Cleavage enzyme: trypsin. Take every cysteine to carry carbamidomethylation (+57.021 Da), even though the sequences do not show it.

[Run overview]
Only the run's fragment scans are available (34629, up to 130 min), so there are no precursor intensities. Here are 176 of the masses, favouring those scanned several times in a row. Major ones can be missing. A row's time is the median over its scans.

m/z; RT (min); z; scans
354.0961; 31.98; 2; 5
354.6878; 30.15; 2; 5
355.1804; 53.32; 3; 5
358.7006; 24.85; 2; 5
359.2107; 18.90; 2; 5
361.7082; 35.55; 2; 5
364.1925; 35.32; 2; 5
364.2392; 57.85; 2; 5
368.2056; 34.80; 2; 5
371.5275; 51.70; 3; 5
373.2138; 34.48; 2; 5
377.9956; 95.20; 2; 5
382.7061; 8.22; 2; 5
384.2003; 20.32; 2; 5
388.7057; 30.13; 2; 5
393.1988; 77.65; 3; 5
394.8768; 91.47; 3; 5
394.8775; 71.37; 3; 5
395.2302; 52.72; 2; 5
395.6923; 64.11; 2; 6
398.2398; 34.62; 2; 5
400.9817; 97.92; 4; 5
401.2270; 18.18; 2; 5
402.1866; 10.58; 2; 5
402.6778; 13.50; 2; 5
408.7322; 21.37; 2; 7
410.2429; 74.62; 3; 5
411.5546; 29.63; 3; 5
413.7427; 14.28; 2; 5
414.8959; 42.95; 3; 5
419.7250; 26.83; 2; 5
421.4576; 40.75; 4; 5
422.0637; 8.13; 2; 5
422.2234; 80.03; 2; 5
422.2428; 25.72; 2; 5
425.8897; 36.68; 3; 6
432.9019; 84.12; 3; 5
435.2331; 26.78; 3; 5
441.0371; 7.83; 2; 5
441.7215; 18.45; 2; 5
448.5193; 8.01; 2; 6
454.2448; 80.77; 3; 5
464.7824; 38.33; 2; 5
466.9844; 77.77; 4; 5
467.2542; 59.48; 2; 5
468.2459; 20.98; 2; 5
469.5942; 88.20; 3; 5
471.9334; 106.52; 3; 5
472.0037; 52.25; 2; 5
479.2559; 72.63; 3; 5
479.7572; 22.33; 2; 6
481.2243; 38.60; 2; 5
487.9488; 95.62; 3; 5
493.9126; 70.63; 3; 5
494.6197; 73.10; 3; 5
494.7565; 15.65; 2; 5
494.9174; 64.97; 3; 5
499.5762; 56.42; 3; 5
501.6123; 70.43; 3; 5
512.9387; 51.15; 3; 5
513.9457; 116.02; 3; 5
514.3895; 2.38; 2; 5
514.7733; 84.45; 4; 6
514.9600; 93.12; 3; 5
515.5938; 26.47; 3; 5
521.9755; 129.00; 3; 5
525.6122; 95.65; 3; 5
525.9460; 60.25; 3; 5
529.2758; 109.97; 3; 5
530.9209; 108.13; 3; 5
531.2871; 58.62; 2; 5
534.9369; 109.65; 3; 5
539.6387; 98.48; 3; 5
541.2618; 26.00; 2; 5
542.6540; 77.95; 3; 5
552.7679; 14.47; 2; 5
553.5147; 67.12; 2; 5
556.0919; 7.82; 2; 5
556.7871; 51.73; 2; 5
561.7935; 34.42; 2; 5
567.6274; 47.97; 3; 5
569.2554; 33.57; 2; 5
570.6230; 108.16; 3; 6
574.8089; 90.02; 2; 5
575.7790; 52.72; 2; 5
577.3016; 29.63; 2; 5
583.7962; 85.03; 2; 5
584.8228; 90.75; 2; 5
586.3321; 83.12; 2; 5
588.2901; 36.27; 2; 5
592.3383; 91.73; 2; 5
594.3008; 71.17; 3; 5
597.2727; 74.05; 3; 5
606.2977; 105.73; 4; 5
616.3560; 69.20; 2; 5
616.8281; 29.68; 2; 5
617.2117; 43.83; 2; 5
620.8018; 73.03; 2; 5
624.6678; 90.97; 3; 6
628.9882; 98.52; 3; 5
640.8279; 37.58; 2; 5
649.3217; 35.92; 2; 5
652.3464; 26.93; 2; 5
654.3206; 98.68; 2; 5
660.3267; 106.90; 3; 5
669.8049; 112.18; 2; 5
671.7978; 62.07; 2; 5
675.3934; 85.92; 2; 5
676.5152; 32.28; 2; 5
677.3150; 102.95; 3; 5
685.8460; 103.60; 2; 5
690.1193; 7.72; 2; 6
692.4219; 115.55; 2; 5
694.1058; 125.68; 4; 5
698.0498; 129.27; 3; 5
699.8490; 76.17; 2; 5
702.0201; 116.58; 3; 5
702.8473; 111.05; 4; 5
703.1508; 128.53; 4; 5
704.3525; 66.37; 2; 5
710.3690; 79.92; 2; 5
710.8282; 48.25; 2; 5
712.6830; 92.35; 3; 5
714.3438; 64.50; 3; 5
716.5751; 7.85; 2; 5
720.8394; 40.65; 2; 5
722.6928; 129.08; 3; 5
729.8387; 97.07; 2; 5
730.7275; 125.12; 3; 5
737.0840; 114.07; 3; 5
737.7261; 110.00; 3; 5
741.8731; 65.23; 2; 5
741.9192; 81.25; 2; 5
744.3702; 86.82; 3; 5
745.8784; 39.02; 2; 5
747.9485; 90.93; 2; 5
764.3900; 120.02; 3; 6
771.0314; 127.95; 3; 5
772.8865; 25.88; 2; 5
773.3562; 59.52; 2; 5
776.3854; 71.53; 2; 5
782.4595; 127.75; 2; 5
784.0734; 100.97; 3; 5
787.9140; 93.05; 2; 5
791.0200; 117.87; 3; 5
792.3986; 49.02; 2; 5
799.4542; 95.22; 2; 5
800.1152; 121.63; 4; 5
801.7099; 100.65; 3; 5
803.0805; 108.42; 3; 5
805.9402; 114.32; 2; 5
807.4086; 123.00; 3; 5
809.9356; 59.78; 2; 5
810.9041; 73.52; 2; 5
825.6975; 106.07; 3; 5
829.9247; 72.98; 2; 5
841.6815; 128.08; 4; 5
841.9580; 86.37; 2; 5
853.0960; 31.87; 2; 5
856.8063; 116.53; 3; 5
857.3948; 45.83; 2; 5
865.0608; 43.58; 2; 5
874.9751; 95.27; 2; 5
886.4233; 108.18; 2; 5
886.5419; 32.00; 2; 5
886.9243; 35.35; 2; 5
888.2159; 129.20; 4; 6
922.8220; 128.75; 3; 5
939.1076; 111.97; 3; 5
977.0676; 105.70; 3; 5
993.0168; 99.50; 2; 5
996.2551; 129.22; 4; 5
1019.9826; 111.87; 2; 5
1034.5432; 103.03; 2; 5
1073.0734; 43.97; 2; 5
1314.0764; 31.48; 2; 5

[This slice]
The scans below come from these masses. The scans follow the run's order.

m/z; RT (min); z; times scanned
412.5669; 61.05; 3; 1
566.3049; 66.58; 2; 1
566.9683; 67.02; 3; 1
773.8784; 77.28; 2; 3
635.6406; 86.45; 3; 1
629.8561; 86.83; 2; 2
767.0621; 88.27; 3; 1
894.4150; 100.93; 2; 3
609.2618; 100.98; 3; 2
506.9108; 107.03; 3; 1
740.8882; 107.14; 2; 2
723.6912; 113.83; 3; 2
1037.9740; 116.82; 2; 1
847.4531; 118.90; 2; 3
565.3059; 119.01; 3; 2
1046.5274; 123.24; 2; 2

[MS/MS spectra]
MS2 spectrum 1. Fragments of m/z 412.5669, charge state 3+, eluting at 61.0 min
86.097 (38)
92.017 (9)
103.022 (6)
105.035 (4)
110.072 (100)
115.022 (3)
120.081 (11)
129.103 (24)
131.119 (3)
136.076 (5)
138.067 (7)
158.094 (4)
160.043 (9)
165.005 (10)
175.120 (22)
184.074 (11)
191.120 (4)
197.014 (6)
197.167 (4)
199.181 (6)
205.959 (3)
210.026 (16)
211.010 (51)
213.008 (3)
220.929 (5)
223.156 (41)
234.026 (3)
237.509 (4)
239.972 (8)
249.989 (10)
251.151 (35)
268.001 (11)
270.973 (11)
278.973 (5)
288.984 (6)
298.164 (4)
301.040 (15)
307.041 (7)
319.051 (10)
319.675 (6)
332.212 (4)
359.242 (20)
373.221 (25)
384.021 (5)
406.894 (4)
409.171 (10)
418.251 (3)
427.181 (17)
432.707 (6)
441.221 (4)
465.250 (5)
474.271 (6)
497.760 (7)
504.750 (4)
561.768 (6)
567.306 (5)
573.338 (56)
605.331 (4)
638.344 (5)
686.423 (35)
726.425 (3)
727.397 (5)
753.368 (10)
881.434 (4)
Candidate: KLLQDAGHPTR
Est. probability: 99%
Explained peaks: 86.097 is imm(L/I); 110.072 is imm(H); 158.094 is y_1-NH3; 175.120 is y_1; 319.675 is y_6++; 373.221 is y_3; 406.894 is parent-NH3+++; 432.707 is y_8-NH3++; 441.221 is y_8++; 497.760 is y_9++; 567.306 is y_5; 638.344 is y_6; 726.425 is b_7; 753.368 is y_7; 881.434 is y_8
Apparently also in the isolation window: HLVDIAR (2+, m/z 412.24): 251.151 is b_2; 359.242 is y_3; 465.250 is b_4; 474.271 is y_4; 573.338 is y_5; 686.423 is y_6

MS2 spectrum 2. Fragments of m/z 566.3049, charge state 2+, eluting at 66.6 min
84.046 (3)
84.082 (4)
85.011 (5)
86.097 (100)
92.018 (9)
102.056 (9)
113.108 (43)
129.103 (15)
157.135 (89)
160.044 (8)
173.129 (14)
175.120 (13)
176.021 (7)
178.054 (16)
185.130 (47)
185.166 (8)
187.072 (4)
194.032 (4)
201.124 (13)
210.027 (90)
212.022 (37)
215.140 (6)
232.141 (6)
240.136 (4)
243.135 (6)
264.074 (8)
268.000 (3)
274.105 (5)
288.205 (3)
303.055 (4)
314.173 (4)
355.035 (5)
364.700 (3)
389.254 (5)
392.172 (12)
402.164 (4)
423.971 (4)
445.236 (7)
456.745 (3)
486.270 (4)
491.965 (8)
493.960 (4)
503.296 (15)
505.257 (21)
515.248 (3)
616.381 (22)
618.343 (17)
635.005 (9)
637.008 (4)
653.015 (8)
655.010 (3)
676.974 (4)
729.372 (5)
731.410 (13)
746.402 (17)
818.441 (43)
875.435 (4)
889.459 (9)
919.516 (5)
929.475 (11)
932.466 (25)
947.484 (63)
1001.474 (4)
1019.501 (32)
Candidate: ALESDLNTIR
Est. probability: 99%
Explained peaks: 84.046 is imm(E-H2O); 86.097 is imm(L/I); 102.056 is imm(E); 157.135 is a_2; 175.120 is y_1; 185.130 is b_2; 215.140 is int. TI; 243.135 is int. LE; 288.205 is y_2; 314.173 is b_3; 389.254 is y_3; 486.270 is y_4-NH3; 503.296 is y_4; 616.381 is y_5; 731.410 is y_6; 818.441 is y_7; 929.475 is y_8-H2O; 947.484 is y_8
Apparently also in the isolation window: ISGEQILCGR (2+, m/z 566.79): 201.124 is b_2; 232.141 is y_2; 392.172 is y_3; 505.257 is y_4; 515.248 is b_5; 618.343 is y_5; 746.402 is y_6; 932.466 is y_8; 1019.501 is y_9

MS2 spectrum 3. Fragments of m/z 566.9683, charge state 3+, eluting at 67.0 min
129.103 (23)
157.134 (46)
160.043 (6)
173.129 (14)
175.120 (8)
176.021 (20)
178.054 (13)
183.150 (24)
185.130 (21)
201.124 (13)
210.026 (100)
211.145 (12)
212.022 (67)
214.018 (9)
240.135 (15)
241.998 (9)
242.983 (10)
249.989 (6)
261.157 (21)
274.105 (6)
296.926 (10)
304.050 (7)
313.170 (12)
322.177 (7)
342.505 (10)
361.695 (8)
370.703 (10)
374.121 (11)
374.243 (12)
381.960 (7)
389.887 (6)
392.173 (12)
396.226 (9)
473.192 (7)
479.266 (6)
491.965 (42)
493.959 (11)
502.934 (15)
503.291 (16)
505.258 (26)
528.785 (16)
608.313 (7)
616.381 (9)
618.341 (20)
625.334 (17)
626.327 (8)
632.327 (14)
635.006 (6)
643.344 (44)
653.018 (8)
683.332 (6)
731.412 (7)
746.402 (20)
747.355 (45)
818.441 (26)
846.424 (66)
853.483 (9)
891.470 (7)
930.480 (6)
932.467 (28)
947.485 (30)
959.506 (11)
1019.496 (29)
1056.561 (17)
Candidate: EKGVTQPLVDEEINK
Est. probability: 99%
Explained peaks: 129.103 is y_1-H2O; 240.135 is b_2-H2O; 261.157 is y_2; 313.170 is b_6-H2O++; 322.177 is b_6++; 361.695 is b_7-H2O++; 370.703 is b_7++; 374.121 is int. DEE; 374.243 is y_3; 396.226 is b_4-H2O; 473.192 is int. VDEE; 528.785 is y_9++; 625.334 is b_6-H2O; 632.327 is y_5; 643.344 is b_6; 683.332 is int. PLVDEE; 747.355 is y_6; 846.424 is y_7; 853.483 is b_8; 959.506 is y_8; 1056.561 is y_9
Apparently also in the isolation window: ISGEQILCGR (2+, m/z 566.79): 175.120 is y_1; 201.124 is b_2; 392.173 is y_3; 505.258 is y_4; 618.341 is y_5; 746.402 is y_6; 932.467 is y_8; 1019.496 is y_9

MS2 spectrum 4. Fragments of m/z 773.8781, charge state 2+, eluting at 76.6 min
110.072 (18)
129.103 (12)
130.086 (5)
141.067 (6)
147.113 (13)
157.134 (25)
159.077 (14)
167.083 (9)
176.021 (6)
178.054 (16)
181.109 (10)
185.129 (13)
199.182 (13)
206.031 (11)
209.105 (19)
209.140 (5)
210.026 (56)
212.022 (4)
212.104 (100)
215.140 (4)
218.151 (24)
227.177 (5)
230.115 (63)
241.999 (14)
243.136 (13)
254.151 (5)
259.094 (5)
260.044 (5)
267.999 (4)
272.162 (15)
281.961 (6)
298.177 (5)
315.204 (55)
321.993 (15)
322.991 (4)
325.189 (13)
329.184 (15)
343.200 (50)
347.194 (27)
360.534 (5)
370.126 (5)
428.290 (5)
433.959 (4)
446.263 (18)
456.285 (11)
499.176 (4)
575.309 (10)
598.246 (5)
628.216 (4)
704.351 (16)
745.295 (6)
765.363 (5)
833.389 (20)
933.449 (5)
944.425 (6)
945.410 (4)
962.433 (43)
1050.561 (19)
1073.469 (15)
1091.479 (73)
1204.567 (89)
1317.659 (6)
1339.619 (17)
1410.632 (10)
Candidate: ASAILEEEEEVEAK
Est. probability: 99%
Explained peaks: 129.103 is y_1-H2O; 130.086 is y_1-NH3; 141.067 is b_2-H2O; 147.113 is y_1; 157.134 is int. AI-CO; 159.077 is b_2; 185.129 is int. AI; 199.182 is int. IL-CO; 212.104 is b_3-H2O; 215.140 is int. LE-CO; 218.151 is y_2; 227.177 is int. IL; 230.115 is b_3; 243.136 is int. LE; 254.151 is int. SAI-H2O; 259.094 is int. EE; 272.162 is int. SAI; 315.204 is a_4; 325.189 is b_4-H2O; 329.184 is y_3-H2O; 343.200 is b_4; 347.194 is y_3; 428.290 is a_5; 446.263 is y_4; 456.285 is b_5; 575.309 is y_5; 704.351 is y_6; 765.363 is parent-NH3++; 833.389 is y_7; 944.425 is y_8-H2O; 945.410 is y_8-NH3; 962.433 is y_8; 1073.469 is y_9-H2O; 1091.479 is y_9; 1204.567 is y_10; 1317.659 is y_11

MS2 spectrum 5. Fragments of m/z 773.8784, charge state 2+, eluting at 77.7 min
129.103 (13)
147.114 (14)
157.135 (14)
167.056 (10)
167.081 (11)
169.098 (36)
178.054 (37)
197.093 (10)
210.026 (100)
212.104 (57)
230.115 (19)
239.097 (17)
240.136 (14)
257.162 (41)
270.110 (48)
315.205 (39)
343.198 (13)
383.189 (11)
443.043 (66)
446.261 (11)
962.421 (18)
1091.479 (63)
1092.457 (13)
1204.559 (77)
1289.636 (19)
Same precursor as scan 4. Recurring here: that scan's b_3, b_4, y_1, y_4, y_8, y_9 and y_10.
Candidate: ASAILEEEEEVEAK
Est. probability: 90%
Explained peaks: 129.103 is y_1-H2O; 147.114 is y_1; 212.104 is b_3-H2O; 230.115 is b_3; 315.205 is a_4; 343.198 is b_4; 446.261 is y_4; 962.421 is y_8; 1091.479 is y_9; 1204.559 is y_10

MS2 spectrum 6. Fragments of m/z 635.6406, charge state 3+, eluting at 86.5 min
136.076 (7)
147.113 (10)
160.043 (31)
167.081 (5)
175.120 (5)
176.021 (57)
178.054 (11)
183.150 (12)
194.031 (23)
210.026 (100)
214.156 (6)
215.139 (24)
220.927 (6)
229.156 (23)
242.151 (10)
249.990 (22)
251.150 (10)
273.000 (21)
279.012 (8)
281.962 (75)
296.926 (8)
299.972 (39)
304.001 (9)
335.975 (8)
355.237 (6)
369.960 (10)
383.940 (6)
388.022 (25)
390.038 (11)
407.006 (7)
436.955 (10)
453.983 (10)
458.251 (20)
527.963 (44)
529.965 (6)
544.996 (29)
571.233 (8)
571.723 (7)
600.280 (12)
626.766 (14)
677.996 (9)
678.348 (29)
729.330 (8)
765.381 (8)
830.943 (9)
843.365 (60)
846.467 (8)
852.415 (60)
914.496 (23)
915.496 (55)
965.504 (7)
Candidate: HLYGEENPISSPSFEAK
Est. probability: 99%
Explained peaks: 136.076 is imm(Y); 147.113 is y_1; 251.150 is b_2; 600.280 is b_5; 678.348 is y_6; 729.330 is b_6; 765.381 is y_7; 843.365 is b_7; 852.415 is y_8; 965.504 is y_9

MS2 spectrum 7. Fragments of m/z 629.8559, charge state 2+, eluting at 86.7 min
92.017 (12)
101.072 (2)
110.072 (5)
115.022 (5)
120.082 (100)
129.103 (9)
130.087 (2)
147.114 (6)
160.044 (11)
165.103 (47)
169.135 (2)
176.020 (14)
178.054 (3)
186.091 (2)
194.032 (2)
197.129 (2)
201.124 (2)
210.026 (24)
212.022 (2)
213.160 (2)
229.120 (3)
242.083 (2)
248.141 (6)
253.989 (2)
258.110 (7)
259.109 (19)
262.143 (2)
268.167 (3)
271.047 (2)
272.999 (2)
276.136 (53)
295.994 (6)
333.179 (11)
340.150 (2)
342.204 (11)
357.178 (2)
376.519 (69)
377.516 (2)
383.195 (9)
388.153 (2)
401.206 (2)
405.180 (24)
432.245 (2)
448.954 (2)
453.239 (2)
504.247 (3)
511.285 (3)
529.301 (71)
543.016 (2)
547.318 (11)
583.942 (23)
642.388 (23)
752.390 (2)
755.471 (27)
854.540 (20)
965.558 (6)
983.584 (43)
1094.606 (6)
Candidate: FQEVILPVADK
Est. probability: 99%
Explained peaks: 101.072 is imm(Q); 120.082 is imm(F); 129.103 is y_1-H2O; 130.087 is y_1-NH3; 147.114 is y_1; 169.135 is int. PV-CO; 197.129 is int. PV; 201.124 is int. EV-CO; 213.160 is int. VI; 229.120 is int. EV; 248.141 is a_2; 258.110 is int. QE; 259.109 is b_2-NH3; 262.143 is y_2; 268.167 is int. PVA; 276.136 is b_2; 333.179 is y_3; 342.204 is int. EVI; 357.178 is int. QEV; 383.195 is int. PVAD; 388.153 is b_3-NH3; 405.180 is b_3; 432.245 is y_4; 504.247 is b_4; 511.285 is y_5-H2O; 529.301 is y_5; 547.318 is y_10-H2O++; 642.388 is y_6; 755.471 is y_7; 854.540 is y_8; 983.584 is y_9

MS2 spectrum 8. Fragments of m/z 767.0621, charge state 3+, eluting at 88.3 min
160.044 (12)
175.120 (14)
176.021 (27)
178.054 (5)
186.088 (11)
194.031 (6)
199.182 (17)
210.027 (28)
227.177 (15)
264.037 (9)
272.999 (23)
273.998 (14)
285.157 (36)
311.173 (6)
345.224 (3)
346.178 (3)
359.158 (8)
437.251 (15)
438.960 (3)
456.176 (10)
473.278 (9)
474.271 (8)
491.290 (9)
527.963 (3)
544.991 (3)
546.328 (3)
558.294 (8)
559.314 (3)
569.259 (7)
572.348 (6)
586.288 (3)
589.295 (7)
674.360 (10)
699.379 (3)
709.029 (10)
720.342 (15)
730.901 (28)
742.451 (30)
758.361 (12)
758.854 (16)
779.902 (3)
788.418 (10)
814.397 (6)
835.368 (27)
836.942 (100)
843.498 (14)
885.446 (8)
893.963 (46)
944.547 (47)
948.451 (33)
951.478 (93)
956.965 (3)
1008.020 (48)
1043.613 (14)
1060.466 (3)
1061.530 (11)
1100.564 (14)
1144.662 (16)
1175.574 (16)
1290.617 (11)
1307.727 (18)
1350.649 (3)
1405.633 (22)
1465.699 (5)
Candidate: VGQIDNPDITEVNRPVDVYR
Est. probability: 99%
Explained peaks: 175.120 is y_1; 186.088 is int. GQ; 285.157 is b_3; 437.251 is y_3; 559.314 is y_9++; 674.360 is y_11++; 730.901 is y_12++; 779.902 is y_13-NH3++; 788.418 is y_13++; 836.942 is y_14++; 885.446 is y_15-NH3++; 893.963 is y_15++; 951.478 is y_16++; 1008.020 is y_17++; 1100.564 is y_19++
Apparently also in the isolation window: KDDNLLDMDEVAR (2+, m/z 767.36): 345.224 is y_3; 359.158 is b_3; 474.271 is y_4; 586.288 is b_5; 589.295 is y_5; 720.342 is y_6; 814.397 is b_7; 835.368 is y_7; 948.451 is y_8; 1060.466 is b_9; 1061.530 is y_9; 1175.574 is y_10; 1405.633 is y_12

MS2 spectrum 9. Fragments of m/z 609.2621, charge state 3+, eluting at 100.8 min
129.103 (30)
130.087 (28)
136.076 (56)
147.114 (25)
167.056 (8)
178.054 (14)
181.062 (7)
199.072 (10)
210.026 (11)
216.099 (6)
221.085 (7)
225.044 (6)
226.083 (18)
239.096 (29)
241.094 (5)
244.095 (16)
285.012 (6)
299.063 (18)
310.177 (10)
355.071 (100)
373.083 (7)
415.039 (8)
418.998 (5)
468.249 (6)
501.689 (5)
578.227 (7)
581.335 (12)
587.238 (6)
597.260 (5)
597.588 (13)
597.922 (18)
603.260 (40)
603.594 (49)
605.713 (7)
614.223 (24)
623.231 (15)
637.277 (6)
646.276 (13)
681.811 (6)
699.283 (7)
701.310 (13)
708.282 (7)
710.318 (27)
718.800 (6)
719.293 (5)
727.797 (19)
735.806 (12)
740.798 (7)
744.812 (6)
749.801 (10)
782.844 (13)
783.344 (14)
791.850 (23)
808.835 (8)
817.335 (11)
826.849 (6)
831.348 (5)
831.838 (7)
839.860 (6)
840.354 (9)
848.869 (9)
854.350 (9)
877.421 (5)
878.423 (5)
Candidate: ENYGAGQSWVDLGTYK and a calcium ion in place of two protons (+37.947 Da), position not fixed by the fragments
Est. probability: 90%
Explained peaks: 129.103 is y_1-H2O; 130.087 is y_1-NH3; 136.076 is imm(Y); 147.114 is y_1; 216.099 is a_2; 226.083 is b_2-H2O; 244.095 is b_2; 310.177 is y_2; 468.249 is y_4; 581.335 is y_5; 603.260 is parent-H2O+++; 603.594 is parent-NH3+++; 637.277 is y_11-H2O++; 646.276 is y_11++; 681.811 is y_12++; 701.310 is y_13-H2O++; 710.318 is y_13++; 782.844 is y_14-H2O++; 783.344 is y_14-NH3++; 791.850 is y_14++; 839.860 is y_15-H2O++; 840.354 is y_15-NH3++; 848.869 is y_15++

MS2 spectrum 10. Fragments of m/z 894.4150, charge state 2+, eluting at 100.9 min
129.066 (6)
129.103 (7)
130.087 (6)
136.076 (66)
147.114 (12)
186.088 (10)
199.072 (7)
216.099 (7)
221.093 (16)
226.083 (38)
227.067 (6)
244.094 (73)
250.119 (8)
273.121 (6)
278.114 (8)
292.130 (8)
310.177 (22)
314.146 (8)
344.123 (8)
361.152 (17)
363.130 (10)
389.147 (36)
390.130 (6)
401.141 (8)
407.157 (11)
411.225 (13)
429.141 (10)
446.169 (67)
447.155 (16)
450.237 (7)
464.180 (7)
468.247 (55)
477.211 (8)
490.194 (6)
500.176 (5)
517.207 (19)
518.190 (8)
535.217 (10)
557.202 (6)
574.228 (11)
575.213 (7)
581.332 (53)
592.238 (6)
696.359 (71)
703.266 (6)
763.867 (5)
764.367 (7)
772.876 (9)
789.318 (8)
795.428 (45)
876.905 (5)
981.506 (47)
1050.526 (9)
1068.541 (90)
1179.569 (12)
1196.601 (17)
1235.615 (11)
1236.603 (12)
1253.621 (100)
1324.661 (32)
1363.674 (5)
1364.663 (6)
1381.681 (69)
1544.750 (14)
Against scan 9, the neutral mass is about 37.95 Da lighter. Shared peaks include that scan's b_2, y_1, y_2, y_4 and y_5. Moved by the same mass, divided by the ion's charge: scan 9's y_14++ to 772.876.
Candidate: ENYGAGQSWVDLGTYK
Est. probability: 99%
Explained peaks: 129.066 is int. GA; 129.103 is y_1-H2O; 130.087 is y_1-NH3; 136.076 is imm(Y); 147.114 is y_1; 186.088 is int. GQ; 216.099 is a_2; 221.093 is int. YG; 226.083 is b_2-H2O; 227.067 is b_2-NH3; 244.094 is b_2; 250.119 is int. NY-CO; 273.121 is int. GQS; 278.114 is int. NY; 292.130 is int. YGA; 310.177 is y_2; 314.146 is int. GAGQ; 389.147 is b_3-H2O; 390.130 is b_3-NH3; 407.157 is b_3; 411.225 is y_3; 446.169 is b_4-H2O; 447.155 is b_4-NH3; 450.237 is y_4-H2O; 464.180 is b_4; 468.247 is y_4; 517.207 is b_5-H2O; 518.190 is b_5-NH3; 535.217 is b_5; 574.228 is b_6-H2O; 575.213 is b_6-NH3; 581.332 is y_5; 592.238 is b_6; 696.359 is y_6; 703.266 is b_7-NH3; 763.867 is y_14-H2O++; 764.367 is y_14-NH3++; 772.876 is y_14++; 789.318 is b_8-H2O; 795.428 is y_7; 981.506 is y_8; 1050.526 is y_9-H2O; 1068.541 is y_9; 1179.569 is y_10-NH3; 1196.601 is y_10; 1235.615 is y_11-H2O; 1236.603 is y_11-NH3; 1253.621 is y_11; 1324.661 is y_12; 1363.674 is y_13-H2O; 1364.663 is y_13-NH3; 1381.681 is y_13; 1544.750 is y_14

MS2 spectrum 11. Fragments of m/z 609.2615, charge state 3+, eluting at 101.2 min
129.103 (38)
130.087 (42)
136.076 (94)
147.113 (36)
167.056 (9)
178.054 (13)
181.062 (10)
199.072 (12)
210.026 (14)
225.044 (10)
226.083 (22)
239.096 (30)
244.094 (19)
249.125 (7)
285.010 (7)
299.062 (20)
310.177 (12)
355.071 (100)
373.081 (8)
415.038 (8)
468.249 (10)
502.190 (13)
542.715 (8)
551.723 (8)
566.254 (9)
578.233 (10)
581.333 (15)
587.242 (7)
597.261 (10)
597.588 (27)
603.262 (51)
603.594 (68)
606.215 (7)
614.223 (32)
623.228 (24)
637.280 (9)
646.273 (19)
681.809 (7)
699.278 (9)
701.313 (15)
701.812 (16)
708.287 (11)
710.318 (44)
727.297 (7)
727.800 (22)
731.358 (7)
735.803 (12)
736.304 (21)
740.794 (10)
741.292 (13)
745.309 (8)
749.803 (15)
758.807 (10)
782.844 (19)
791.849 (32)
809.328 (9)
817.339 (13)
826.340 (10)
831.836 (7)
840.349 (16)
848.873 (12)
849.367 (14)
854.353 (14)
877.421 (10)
The same precursor as scan 9 and at about the same time. Recurring here: that scan's y_1, y_2, y_4, y_5, y_12++, y_13++, y_14++ and y_15++.
Candidate: ENYGAGQSWVDLGTYK with a calcium ion in place of two protons (+37.947 Da) (unlocalised)
Est. probability: 90%
Explained peaks: 129.103 is y_1-H2O; 130.087 is y_1-NH3; 136.076 is imm(Y); 147.113 is y_1; 226.083 is b_2-H2O; 244.094 is b_2; 310.177 is y_2; 468.249 is y_4; 566.254 is y_15+++; 581.333 is y_5; 603.262 is parent-H2O+++; 603.594 is parent-NH3+++; 637.280 is y_11-H2O++; 681.809 is y_12++; 701.313 is y_13-H2O++; 701.812 is y_13-NH3++; 710.318 is y_13++; 782.844 is y_14-H2O++; 791.849 is y_14++; 848.873 is y_15++

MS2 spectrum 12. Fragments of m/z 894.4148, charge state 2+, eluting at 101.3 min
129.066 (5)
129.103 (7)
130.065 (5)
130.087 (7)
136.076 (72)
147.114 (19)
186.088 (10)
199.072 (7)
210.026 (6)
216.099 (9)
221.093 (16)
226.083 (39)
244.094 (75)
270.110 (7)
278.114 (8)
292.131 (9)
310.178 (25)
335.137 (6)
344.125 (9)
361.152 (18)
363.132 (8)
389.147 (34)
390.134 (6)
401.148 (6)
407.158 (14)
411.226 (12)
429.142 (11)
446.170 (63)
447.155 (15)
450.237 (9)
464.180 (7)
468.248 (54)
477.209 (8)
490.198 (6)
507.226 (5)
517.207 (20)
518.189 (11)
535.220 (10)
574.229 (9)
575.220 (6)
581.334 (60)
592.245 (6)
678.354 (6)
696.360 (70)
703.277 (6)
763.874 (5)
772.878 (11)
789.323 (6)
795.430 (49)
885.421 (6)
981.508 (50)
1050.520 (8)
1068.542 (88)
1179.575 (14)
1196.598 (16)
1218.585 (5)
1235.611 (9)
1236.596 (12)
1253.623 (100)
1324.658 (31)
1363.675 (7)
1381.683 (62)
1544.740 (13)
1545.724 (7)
Same precursor as scan 10 and at about the same time. The peaks in common include that scan's y_8, y_9, y_10, y_11, y_12, y_13, y_14 and y_14++.
Candidate: ENYGAGQSWVDLGTYK
Est. probability: 99%
Explained peaks: 129.066 is int. GA; 129.103 is y_1-H2O; 130.087 is y_1-NH3; 136.076 is imm(Y); 147.114 is y_1; 186.088 is int. GQ; 216.099 is a_2; 221.093 is int. YG; 226.083 is b_2-H2O; 244.094 is b_2; 278.114 is int. NY; 292.131 is int. YGA; 310.178 is y_2; 335.137 is int. NYG; 389.147 is b_3-H2O; 390.134 is b_3-NH3; 407.158 is b_3; 411.226 is y_3; 446.170 is b_4-H2O; 447.155 is b_4-NH3; 450.237 is y_4-H2O; 464.180 is b_4; 468.248 is y_4; 507.226 is a_5; 517.207 is b_5-H2O; 518.189 is b_5-NH3; 535.220 is b_5; 574.229 is b_6-H2O; 581.334 is y_5; 592.245 is b_6; 678.354 is y_6-H2O; 696.360 is y_6; 703.277 is b_7-NH3; 763.874 is y_14-H2O++; 772.878 is y_14++; 789.323 is b_8-H2O; 795.430 is y_7; 885.421 is parent-H2O++; 981.508 is y_8; 1068.542 is y_9; 1179.575 is y_10-NH3; 1196.598 is y_10; 1235.611 is y_11-H2O; 1236.596 is y_11-NH3; 1253.623 is y_11; 1324.658 is y_12; 1363.675 is y_13-H2O; 1381.683 is y_13; 1544.740 is y_14

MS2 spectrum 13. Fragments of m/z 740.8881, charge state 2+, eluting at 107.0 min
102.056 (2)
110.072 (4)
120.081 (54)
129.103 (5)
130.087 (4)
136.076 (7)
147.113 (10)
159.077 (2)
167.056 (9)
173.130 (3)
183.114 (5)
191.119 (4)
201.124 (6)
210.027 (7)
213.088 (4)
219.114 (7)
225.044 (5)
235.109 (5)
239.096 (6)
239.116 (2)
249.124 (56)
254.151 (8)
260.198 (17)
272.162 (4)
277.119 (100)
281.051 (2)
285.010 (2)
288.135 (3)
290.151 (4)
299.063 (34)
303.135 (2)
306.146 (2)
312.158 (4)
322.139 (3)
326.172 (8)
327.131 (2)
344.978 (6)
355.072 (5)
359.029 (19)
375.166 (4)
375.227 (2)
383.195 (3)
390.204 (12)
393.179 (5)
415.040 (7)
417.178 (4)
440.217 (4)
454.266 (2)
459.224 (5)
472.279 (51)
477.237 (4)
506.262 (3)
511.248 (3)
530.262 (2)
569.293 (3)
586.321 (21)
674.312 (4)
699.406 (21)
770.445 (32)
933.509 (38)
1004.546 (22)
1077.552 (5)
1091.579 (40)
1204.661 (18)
Candidate: FELSAYALNPDIK
Est. probability: 99%
Explained peaks: 102.056 is imm(E); 120.081 is imm(F); 129.103 is y_1-H2O; 130.087 is y_1-NH3; 136.076 is imm(Y); 147.113 is y_1; 159.077 is int. SA; 173.130 is int. LS-CO; 183.114 is int. LS-H2O; 201.124 is int. LS; 213.088 is int. PD; 235.109 is int. AY; 249.124 is a_2; 254.151 is int. LSA-H2O; 260.198 is y_2; 272.162 is int. LSA; 277.119 is b_2; 306.146 is int. AYA; 322.139 is int. SAY; 326.172 is int. PDI; 327.131 is int. NPD; 375.227 is y_3; 390.204 is b_3; 393.179 is int. SAYA; 440.217 is int. LNPD; 454.266 is y_4-H2O; 459.224 is b_4-H2O; 472.279 is y_4; 477.237 is b_4; 530.262 is b_5-H2O; 569.293 is y_5-NH3; 586.321 is y_5; 699.406 is y_6; 770.445 is y_7; 933.509 is y_8; 1004.546 is y_9; 1091.579 is y_10; 1204.661 is y_11

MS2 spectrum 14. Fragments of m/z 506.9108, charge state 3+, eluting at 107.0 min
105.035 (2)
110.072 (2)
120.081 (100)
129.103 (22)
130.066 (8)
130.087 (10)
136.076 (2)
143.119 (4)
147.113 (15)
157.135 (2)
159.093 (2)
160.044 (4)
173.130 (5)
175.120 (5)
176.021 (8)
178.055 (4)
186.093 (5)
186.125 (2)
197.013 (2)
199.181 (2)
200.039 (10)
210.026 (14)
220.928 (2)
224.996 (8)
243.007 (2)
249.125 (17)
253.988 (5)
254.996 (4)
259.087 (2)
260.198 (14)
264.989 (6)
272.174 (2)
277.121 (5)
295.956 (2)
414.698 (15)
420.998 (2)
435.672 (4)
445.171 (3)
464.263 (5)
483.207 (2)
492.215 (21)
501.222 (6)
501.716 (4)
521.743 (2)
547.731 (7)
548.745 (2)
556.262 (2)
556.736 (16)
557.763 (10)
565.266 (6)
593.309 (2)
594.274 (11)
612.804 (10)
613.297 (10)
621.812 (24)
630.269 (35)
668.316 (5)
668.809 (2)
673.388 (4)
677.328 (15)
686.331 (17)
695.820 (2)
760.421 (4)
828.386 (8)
Compared with scan 13, the neutral mass is about 37.95 Da heavier. Recurring here: that scan's b_2, y_1 and y_2.
Candidate: FELSAYALNPDIK and a calcium ion in place of two protons (+37.947 Da), position not fixed by the fragments
Est. probability: 90%
Explained peaks: 120.081 is imm(F); 129.103 is y_1-H2O; 130.087 is y_1-NH3; 136.076 is imm(Y); 147.113 is y_1; 249.125 is a_2; 260.198 is y_2; 277.121 is b_2; 492.215 is y_4-H2O; 556.262 is y_10-H2O++; 565.266 is y_10++; 612.804 is y_11-H2O++; 613.297 is y_11-NH3++; 621.812 is y_11++; 677.328 is y_12-H2O++; 686.331 is y_12++

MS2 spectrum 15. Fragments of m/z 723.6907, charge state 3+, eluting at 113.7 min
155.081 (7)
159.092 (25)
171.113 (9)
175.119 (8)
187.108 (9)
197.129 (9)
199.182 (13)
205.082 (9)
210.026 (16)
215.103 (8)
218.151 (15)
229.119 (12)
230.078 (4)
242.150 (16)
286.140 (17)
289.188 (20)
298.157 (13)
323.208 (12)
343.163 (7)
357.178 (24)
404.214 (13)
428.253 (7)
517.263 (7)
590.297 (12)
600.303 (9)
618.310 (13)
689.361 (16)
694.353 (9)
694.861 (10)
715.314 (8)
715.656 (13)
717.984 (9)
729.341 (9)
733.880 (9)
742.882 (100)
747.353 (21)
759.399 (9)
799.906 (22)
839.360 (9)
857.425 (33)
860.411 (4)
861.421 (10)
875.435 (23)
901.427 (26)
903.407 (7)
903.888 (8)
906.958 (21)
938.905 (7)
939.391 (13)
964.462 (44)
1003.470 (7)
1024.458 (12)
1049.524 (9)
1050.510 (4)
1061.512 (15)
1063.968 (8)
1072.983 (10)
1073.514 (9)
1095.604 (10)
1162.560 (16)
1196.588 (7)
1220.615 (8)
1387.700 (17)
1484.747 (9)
Candidate: AGLDVDNPPKTWGEVWDAAK
Est. probability: 99%
Explained peaks: 159.092 is imm(W); 171.113 is int. GL; 187.108 is int. DV-CO; 215.103 is int. DV; 218.151 is y_2; 229.119 is int. LD; 230.078 is int. DN; 242.150 is b_3; 286.140 is int. GLD; 289.188 is y_3; 323.208 is int. PPK; 357.178 is b_4; 404.214 is y_4; 590.297 is y_5; 689.361 is y_6; 694.353 is y_12++; 733.880 is y_13-H2O++; 742.882 is y_13++; 799.906 is y_14++; 857.425 is y_15++; 861.421 is b_9-H2O; 875.435 is y_8; 906.958 is y_16++; 964.462 is y_17++; 1003.470 is b_19-NH3++; 1049.524 is y_19++; 1061.512 is y_9; 1162.560 is y_10; 1387.700 is y_12; 1484.747 is y_13

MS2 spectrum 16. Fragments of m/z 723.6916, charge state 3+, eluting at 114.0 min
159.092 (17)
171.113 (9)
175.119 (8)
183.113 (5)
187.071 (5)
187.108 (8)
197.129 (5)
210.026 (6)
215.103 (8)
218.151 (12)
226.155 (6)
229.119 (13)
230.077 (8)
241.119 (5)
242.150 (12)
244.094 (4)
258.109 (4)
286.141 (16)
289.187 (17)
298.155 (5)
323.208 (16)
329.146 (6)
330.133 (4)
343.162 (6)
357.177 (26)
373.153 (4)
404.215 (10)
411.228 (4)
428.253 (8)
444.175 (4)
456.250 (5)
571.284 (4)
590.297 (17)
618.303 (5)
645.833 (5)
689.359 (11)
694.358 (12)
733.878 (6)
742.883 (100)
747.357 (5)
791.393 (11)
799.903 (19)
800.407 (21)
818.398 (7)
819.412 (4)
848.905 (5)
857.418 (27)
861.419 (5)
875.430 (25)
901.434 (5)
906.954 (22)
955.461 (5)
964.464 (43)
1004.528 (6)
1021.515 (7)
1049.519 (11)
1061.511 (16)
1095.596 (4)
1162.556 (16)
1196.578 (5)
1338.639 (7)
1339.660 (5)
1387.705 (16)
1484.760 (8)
The same precursor as scan 15 and at about the same time. The peaks in common include that scan's y_12++, y_13, y_13++, y_14++, y_15++, y_16++, y_17++ and y_19++.
Candidate: AGLDVDNPPKTWGEVWDAAK
Est. probability: 99%
Explained peaks: 159.092 is imm(W); 171.113 is int. GL; 187.071 is int. GE; 187.108 is int. DV-CO; 215.103 is int. DV; 218.151 is y_2; 226.155 is int. PK; 229.119 is int. LD; 230.077 is int. DN; 242.150 is b_3; 258.109 is int. DAA; 286.141 is int. GLD; 289.187 is y_3; 323.208 is int. PPK; 329.146 is int. VDN; 330.133 is int. DVD; 357.177 is b_4; 373.153 is int. WGE; 404.215 is y_4; 428.253 is a_5; 444.175 is int. DVDN; 456.250 is b_5; 590.297 is y_5; 645.833 is y_11++; 689.359 is y_6; 694.358 is y_12++; 733.878 is y_13-H2O++; 742.883 is y_13++; 791.393 is y_14-NH3++; 799.903 is y_14++; 800.407 is y_14++ iso1; 818.398 is y_7; 848.905 is y_15-NH3++; 857.418 is y_15++; 861.419 is b_9-H2O; 875.430 is y_8; 906.954 is y_16++; 955.461 is y_17-H2O++; 964.464 is y_17++; 1049.519 is y_19++; 1061.511 is y_9; 1162.556 is y_10; 1387.705 is y_12; 1484.760 is y_13

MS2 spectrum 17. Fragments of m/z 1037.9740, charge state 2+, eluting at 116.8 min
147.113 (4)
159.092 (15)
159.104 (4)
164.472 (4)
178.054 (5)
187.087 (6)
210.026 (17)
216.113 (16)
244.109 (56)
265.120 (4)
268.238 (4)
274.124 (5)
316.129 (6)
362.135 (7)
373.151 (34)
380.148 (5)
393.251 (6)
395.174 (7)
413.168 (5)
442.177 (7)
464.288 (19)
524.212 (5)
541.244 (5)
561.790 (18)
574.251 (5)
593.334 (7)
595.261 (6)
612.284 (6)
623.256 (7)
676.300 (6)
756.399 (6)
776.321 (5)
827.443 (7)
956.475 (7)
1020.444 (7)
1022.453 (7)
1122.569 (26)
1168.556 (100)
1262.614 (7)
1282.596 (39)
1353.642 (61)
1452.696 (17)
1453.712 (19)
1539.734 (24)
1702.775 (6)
Candidate: GWEYSVANPDEAYEAFVK
Est. probability: 99%
Explained peaks: 147.113 is y_1; 159.092 is imm(W); 216.113 is a_2; 244.109 is b_2; 316.129 is int. WE; 362.135 is int. EYS-H2O; 373.151 is b_3; 380.148 is int. EYS; 393.251 is y_3; 413.168 is int. PDEA; 464.288 is y_4; 593.334 is y_5; 623.256 is b_5; 756.399 is y_6; 827.443 is y_7; 956.475 is y_8; 1168.556 is y_10; 1282.596 is y_11; 1353.642 is y_12; 1452.696 is y_13; 1453.712 is y_13 iso1; 1539.734 is y_14; 1702.775 is y_15

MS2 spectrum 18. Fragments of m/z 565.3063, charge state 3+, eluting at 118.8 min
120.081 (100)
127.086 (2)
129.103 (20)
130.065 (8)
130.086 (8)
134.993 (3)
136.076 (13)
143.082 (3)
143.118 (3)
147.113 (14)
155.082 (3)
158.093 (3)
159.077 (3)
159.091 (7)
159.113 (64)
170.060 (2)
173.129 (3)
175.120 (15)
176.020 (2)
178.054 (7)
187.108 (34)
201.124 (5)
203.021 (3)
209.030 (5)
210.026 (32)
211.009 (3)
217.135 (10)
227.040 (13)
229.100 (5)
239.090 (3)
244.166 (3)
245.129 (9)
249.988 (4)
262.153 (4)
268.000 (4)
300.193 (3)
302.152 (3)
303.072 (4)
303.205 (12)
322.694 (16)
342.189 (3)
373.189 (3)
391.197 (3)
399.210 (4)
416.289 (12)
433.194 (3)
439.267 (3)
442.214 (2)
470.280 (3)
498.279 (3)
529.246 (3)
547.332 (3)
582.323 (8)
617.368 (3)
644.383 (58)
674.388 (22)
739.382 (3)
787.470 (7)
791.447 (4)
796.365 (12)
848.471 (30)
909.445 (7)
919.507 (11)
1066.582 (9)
Candidate: SVLSSGPFAGFPMIGVK
Est. probability: 99%
Explained peaks: 120.081 is imm(F); 127.086 is int. GP-CO; 129.103 is y_1-H2O; 130.086 is y_1-NH3; 147.113 is y_1; 155.082 is int. GP; 159.113 is a_2; 173.129 is int. LS-CO; 187.108 is b_2; 201.124 is int. LS; 217.135 is int. PF-CO; 229.100 is int. PM; 245.129 is int. PF; 300.193 is b_3; 302.152 is int. GPF; 303.205 is y_3; 322.694 is y_6++; 342.189 is int. PMI; 373.189 is int. GPFA; 399.210 is int. PMIG; 416.289 is y_4; 433.194 is int. GFPM; 498.279 is int. PMIGV; 547.332 is y_5; 582.323 is y_11++; 644.383 is y_6; 791.447 is y_7; 848.471 is y_8; 919.507 is y_9; 1066.582 is y_10

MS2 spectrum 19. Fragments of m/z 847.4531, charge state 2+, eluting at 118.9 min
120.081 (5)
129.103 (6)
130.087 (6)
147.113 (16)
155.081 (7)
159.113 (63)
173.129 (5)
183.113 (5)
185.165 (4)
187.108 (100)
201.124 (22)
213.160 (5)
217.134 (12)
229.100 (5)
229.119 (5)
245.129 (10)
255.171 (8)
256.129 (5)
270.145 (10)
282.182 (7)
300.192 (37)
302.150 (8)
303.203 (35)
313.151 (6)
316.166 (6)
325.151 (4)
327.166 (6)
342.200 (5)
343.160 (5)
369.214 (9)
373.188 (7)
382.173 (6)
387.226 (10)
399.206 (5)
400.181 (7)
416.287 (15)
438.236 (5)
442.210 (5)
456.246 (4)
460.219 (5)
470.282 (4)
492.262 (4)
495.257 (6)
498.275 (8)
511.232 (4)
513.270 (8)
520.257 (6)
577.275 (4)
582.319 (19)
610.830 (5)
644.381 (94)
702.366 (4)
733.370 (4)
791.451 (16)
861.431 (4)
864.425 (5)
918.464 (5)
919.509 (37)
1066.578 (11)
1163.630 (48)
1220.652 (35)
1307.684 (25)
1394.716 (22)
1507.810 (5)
The same neutral mass as scan 18, at another charge and at about the same time. The peaks in common include that scan's y_1, y_3, y_4, y_6, y_7, y_9, y_10 and y_11++.
Candidate: SVLSSGPFAGFPMIGVK
Est. probability: 99%
Explained peaks: 120.081 is imm(F); 129.103 is y_1-H2O; 130.087 is y_1-NH3; 147.113 is y_1; 155.081 is int. GP; 159.113 is a_2; 173.129 is int. LS-CO; 183.113 is int. LS-H2O; 185.165 is int. VL-CO; 187.108 is b_2; 201.124 is int. LS; 213.160 is int. VL; 217.134 is int. PF-CO; 229.100 is int. PM; 245.129 is int. PF; 282.182 is b_3-H2O; 300.192 is b_3; 302.150 is int. GPF; 303.203 is y_3; 316.166 is int. PFA; 369.214 is b_4-H2O; 373.188 is int. GPFA; 387.226 is b_4; 399.206 is int. PMIG; 416.287 is y_4; 456.246 is b_5-H2O; 498.275 is int. PMIGV; 513.270 is b_6-H2O; 520.257 is int. PFAGF; 582.319 is y_11++; 610.830 is y_12++; 644.381 is y_6; 791.451 is y_7; 919.509 is y_9; 1066.578 is y_10; 1163.630 is y_11; 1220.652 is y_12; 1307.684 is y_13; 1394.716 is y_14; 1507.810 is y_15

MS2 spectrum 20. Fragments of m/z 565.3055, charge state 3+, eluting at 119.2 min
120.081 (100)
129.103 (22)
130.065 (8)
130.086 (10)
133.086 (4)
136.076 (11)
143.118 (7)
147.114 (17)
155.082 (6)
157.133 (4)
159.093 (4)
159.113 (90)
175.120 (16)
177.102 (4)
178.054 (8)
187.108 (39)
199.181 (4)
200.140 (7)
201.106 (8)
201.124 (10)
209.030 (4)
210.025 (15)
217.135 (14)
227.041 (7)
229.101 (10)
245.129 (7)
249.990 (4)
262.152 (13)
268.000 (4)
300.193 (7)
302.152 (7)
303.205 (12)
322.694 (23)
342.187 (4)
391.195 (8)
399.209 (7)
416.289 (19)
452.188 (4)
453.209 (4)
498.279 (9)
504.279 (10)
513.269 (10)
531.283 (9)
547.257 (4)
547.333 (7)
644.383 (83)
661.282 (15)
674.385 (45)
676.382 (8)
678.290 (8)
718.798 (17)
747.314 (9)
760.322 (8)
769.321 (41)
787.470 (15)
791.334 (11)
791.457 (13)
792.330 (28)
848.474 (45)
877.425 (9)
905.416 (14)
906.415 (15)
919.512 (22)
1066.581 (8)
The same precursor as scan 18 and at about the same time. Shared peaks include scan 18's y_4, y_5, y_6, y_6++, y_7, y_8, y_9 and y_10.
Candidate: SVLSSGPFAGFPMIGVK
Est. probability: 99%
Explained peaks: 120.081 is imm(F); 129.103 is y_1-H2O; 130.086 is y_1-NH3; 147.114 is y_1; 155.082 is int. GP; 159.113 is a_2; 187.108 is b_2; 201.106 is int. PM-CO; 201.124 is int. LS; 217.135 is int. PF-CO; 229.101 is int. PM; 245.129 is int. PF; 300.193 is b_3; 302.152 is int. GPF; 303.205 is y_3; 322.694 is y_6++; 342.187 is int. PMI; 399.209 is int. PMIG; 416.289 is y_4; 498.279 is int. PMIGV; 513.269 is b_6-H2O; 531.283 is b_6; 547.333 is y_5; 644.383 is y_6; 791.457 is y_7; 848.474 is y_8; 919.512 is y_9; 1066.581 is y_10

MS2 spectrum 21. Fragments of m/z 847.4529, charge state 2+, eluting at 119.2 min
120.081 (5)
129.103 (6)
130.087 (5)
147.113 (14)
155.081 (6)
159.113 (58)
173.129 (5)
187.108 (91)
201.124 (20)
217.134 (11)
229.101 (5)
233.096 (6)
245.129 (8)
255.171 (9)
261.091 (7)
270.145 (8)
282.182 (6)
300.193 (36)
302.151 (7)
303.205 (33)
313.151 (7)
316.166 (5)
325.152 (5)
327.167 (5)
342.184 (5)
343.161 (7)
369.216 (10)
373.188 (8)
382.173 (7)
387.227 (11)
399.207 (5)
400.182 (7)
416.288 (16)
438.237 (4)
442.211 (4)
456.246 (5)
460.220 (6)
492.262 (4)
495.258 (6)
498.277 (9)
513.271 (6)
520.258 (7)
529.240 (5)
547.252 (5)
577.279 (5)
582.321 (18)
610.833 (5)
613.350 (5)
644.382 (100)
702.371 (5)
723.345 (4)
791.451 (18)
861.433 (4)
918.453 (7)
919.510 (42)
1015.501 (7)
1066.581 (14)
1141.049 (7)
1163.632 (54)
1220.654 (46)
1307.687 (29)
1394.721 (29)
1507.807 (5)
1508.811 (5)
The same precursor as scan 19 and at about the same time. The peaks in common include scan 19's y_10, y_11, y_11++, y_12, y_12++, y_13, y_14 and y_15.
Candidate: SVLSSGPFAGFPMIGVK
Est. probability: 99%
Explained peaks: 120.081 is imm(F); 129.103 is y_1-H2O; 130.087 is y_1-NH3; 147.113 is y_1; 155.081 is int. GP; 159.113 is a_2; 173.129 is int. LS-CO; 187.108 is b_2; 201.124 is int. LS; 217.134 is int. PF-CO; 229.101 is int. PM; 245.129 is int. PF; 282.182 is b_3-H2O; 300.193 is b_3; 302.151 is int. GPF; 303.205 is y_3; 316.166 is int. PFA; 342.184 is int. PMI; 369.216 is b_4-H2O; 373.188 is int. GPFA; 387.227 is b_4; 399.207 is int. PMIG; 416.288 is y_4; 456.246 is b_5-H2O; 498.277 is int. PMIGV; 513.271 is b_6-H2O; 520.258 is int. PFAGF; 582.321 is y_11++; 610.833 is y_12++; 644.382 is y_6; 791.451 is y_7; 919.510 is y_9; 1066.581 is y_10; 1163.632 is y_11; 1220.654 is y_12; 1307.687 is y_13; 1394.721 is y_14; 1507.807 is y_15; 1508.811 is y_15 iso1

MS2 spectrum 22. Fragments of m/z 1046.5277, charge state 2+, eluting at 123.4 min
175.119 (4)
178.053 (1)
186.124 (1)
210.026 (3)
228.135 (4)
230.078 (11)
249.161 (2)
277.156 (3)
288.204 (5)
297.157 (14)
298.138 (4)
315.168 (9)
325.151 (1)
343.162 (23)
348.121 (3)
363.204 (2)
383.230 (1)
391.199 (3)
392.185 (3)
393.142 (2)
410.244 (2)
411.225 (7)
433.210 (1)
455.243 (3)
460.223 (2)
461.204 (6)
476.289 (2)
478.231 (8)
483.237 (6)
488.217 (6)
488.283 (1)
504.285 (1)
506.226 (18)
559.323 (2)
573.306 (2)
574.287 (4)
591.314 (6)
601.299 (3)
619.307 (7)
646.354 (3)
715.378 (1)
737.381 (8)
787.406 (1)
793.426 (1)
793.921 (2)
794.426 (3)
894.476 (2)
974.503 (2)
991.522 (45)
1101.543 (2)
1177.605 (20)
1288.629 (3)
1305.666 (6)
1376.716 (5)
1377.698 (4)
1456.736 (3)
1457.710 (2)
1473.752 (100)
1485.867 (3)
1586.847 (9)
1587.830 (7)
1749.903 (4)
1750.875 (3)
Candidate: DGGLYLPAQWPTFSAAEIR
Est. probability: 99%
Explained peaks: 175.119 is y_1; 228.135 is int. GGL; 230.078 is b_3; 249.161 is int. LY-CO; 277.156 is int. LY; 288.204 is y_2; 297.157 is int. PAQ; 315.168 is a_4; 325.151 is b_4-H2O; 343.162 is b_4; 391.199 is int. GGLY; 410.244 is int. LPAQ; 433.210 is int. PTFS; 478.231 is a_5; 483.237 is int. PAQW; 488.217 is b_5-H2O; 488.283 is y_4; 506.226 is b_5; 559.323 is y_5; 591.314 is a_6; 601.299 is b_6-H2O; 619.307 is b_6; 646.354 is y_6; 737.381 is y_13++; 787.406 is b_8; 793.426 is y_7; 793.921 is y_14++; 794.426 is y_14++ iso1; 894.476 is y_8; 974.503 is y_9-NH3; 991.522 is y_9; 1101.543 is b_10; 1177.605 is y_10; 1288.629 is y_11-NH3; 1305.666 is y_11; 1376.716 is y_12; 1456.736 is y_13-NH3; 1473.752 is y_13; 1586.847 is y_14; 1749.903 is y_15

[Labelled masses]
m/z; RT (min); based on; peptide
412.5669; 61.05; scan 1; KLLQDAGHPTR
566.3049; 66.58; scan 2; ALESDLNTIR
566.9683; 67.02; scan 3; EKGVTQPLVDEEINK
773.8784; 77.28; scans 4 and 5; ASAILEEEEEVEAK
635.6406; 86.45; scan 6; HLYGEENPISSPSFEAK
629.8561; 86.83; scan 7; FQEVILPVADK
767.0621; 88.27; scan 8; VGQIDNPDITEVNRPVDVYR
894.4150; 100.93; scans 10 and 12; ENYGAGQSWVDLGTYK
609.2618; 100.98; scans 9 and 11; ENYGAGQSWVDLGTYK + a calcium ion in place of two protons (+37.947 Da) (site open)
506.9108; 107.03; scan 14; FELSAYALNPDIK, carrying a calcium ion in place of two protons (+37.947 Da) at an undetermined site
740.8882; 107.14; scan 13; FELSAYALNPDIK
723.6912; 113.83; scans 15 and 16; AGLDVDNPPKTWGEVWDAAK
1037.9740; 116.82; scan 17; GWEYSVANPDEAYEAFVK
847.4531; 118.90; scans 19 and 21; SVLSSGPFAGFPMIGVK
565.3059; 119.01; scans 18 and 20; SVLSSGPFAGFPMIGVK
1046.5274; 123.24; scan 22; DGGLYLPAQWPTFSAAEIR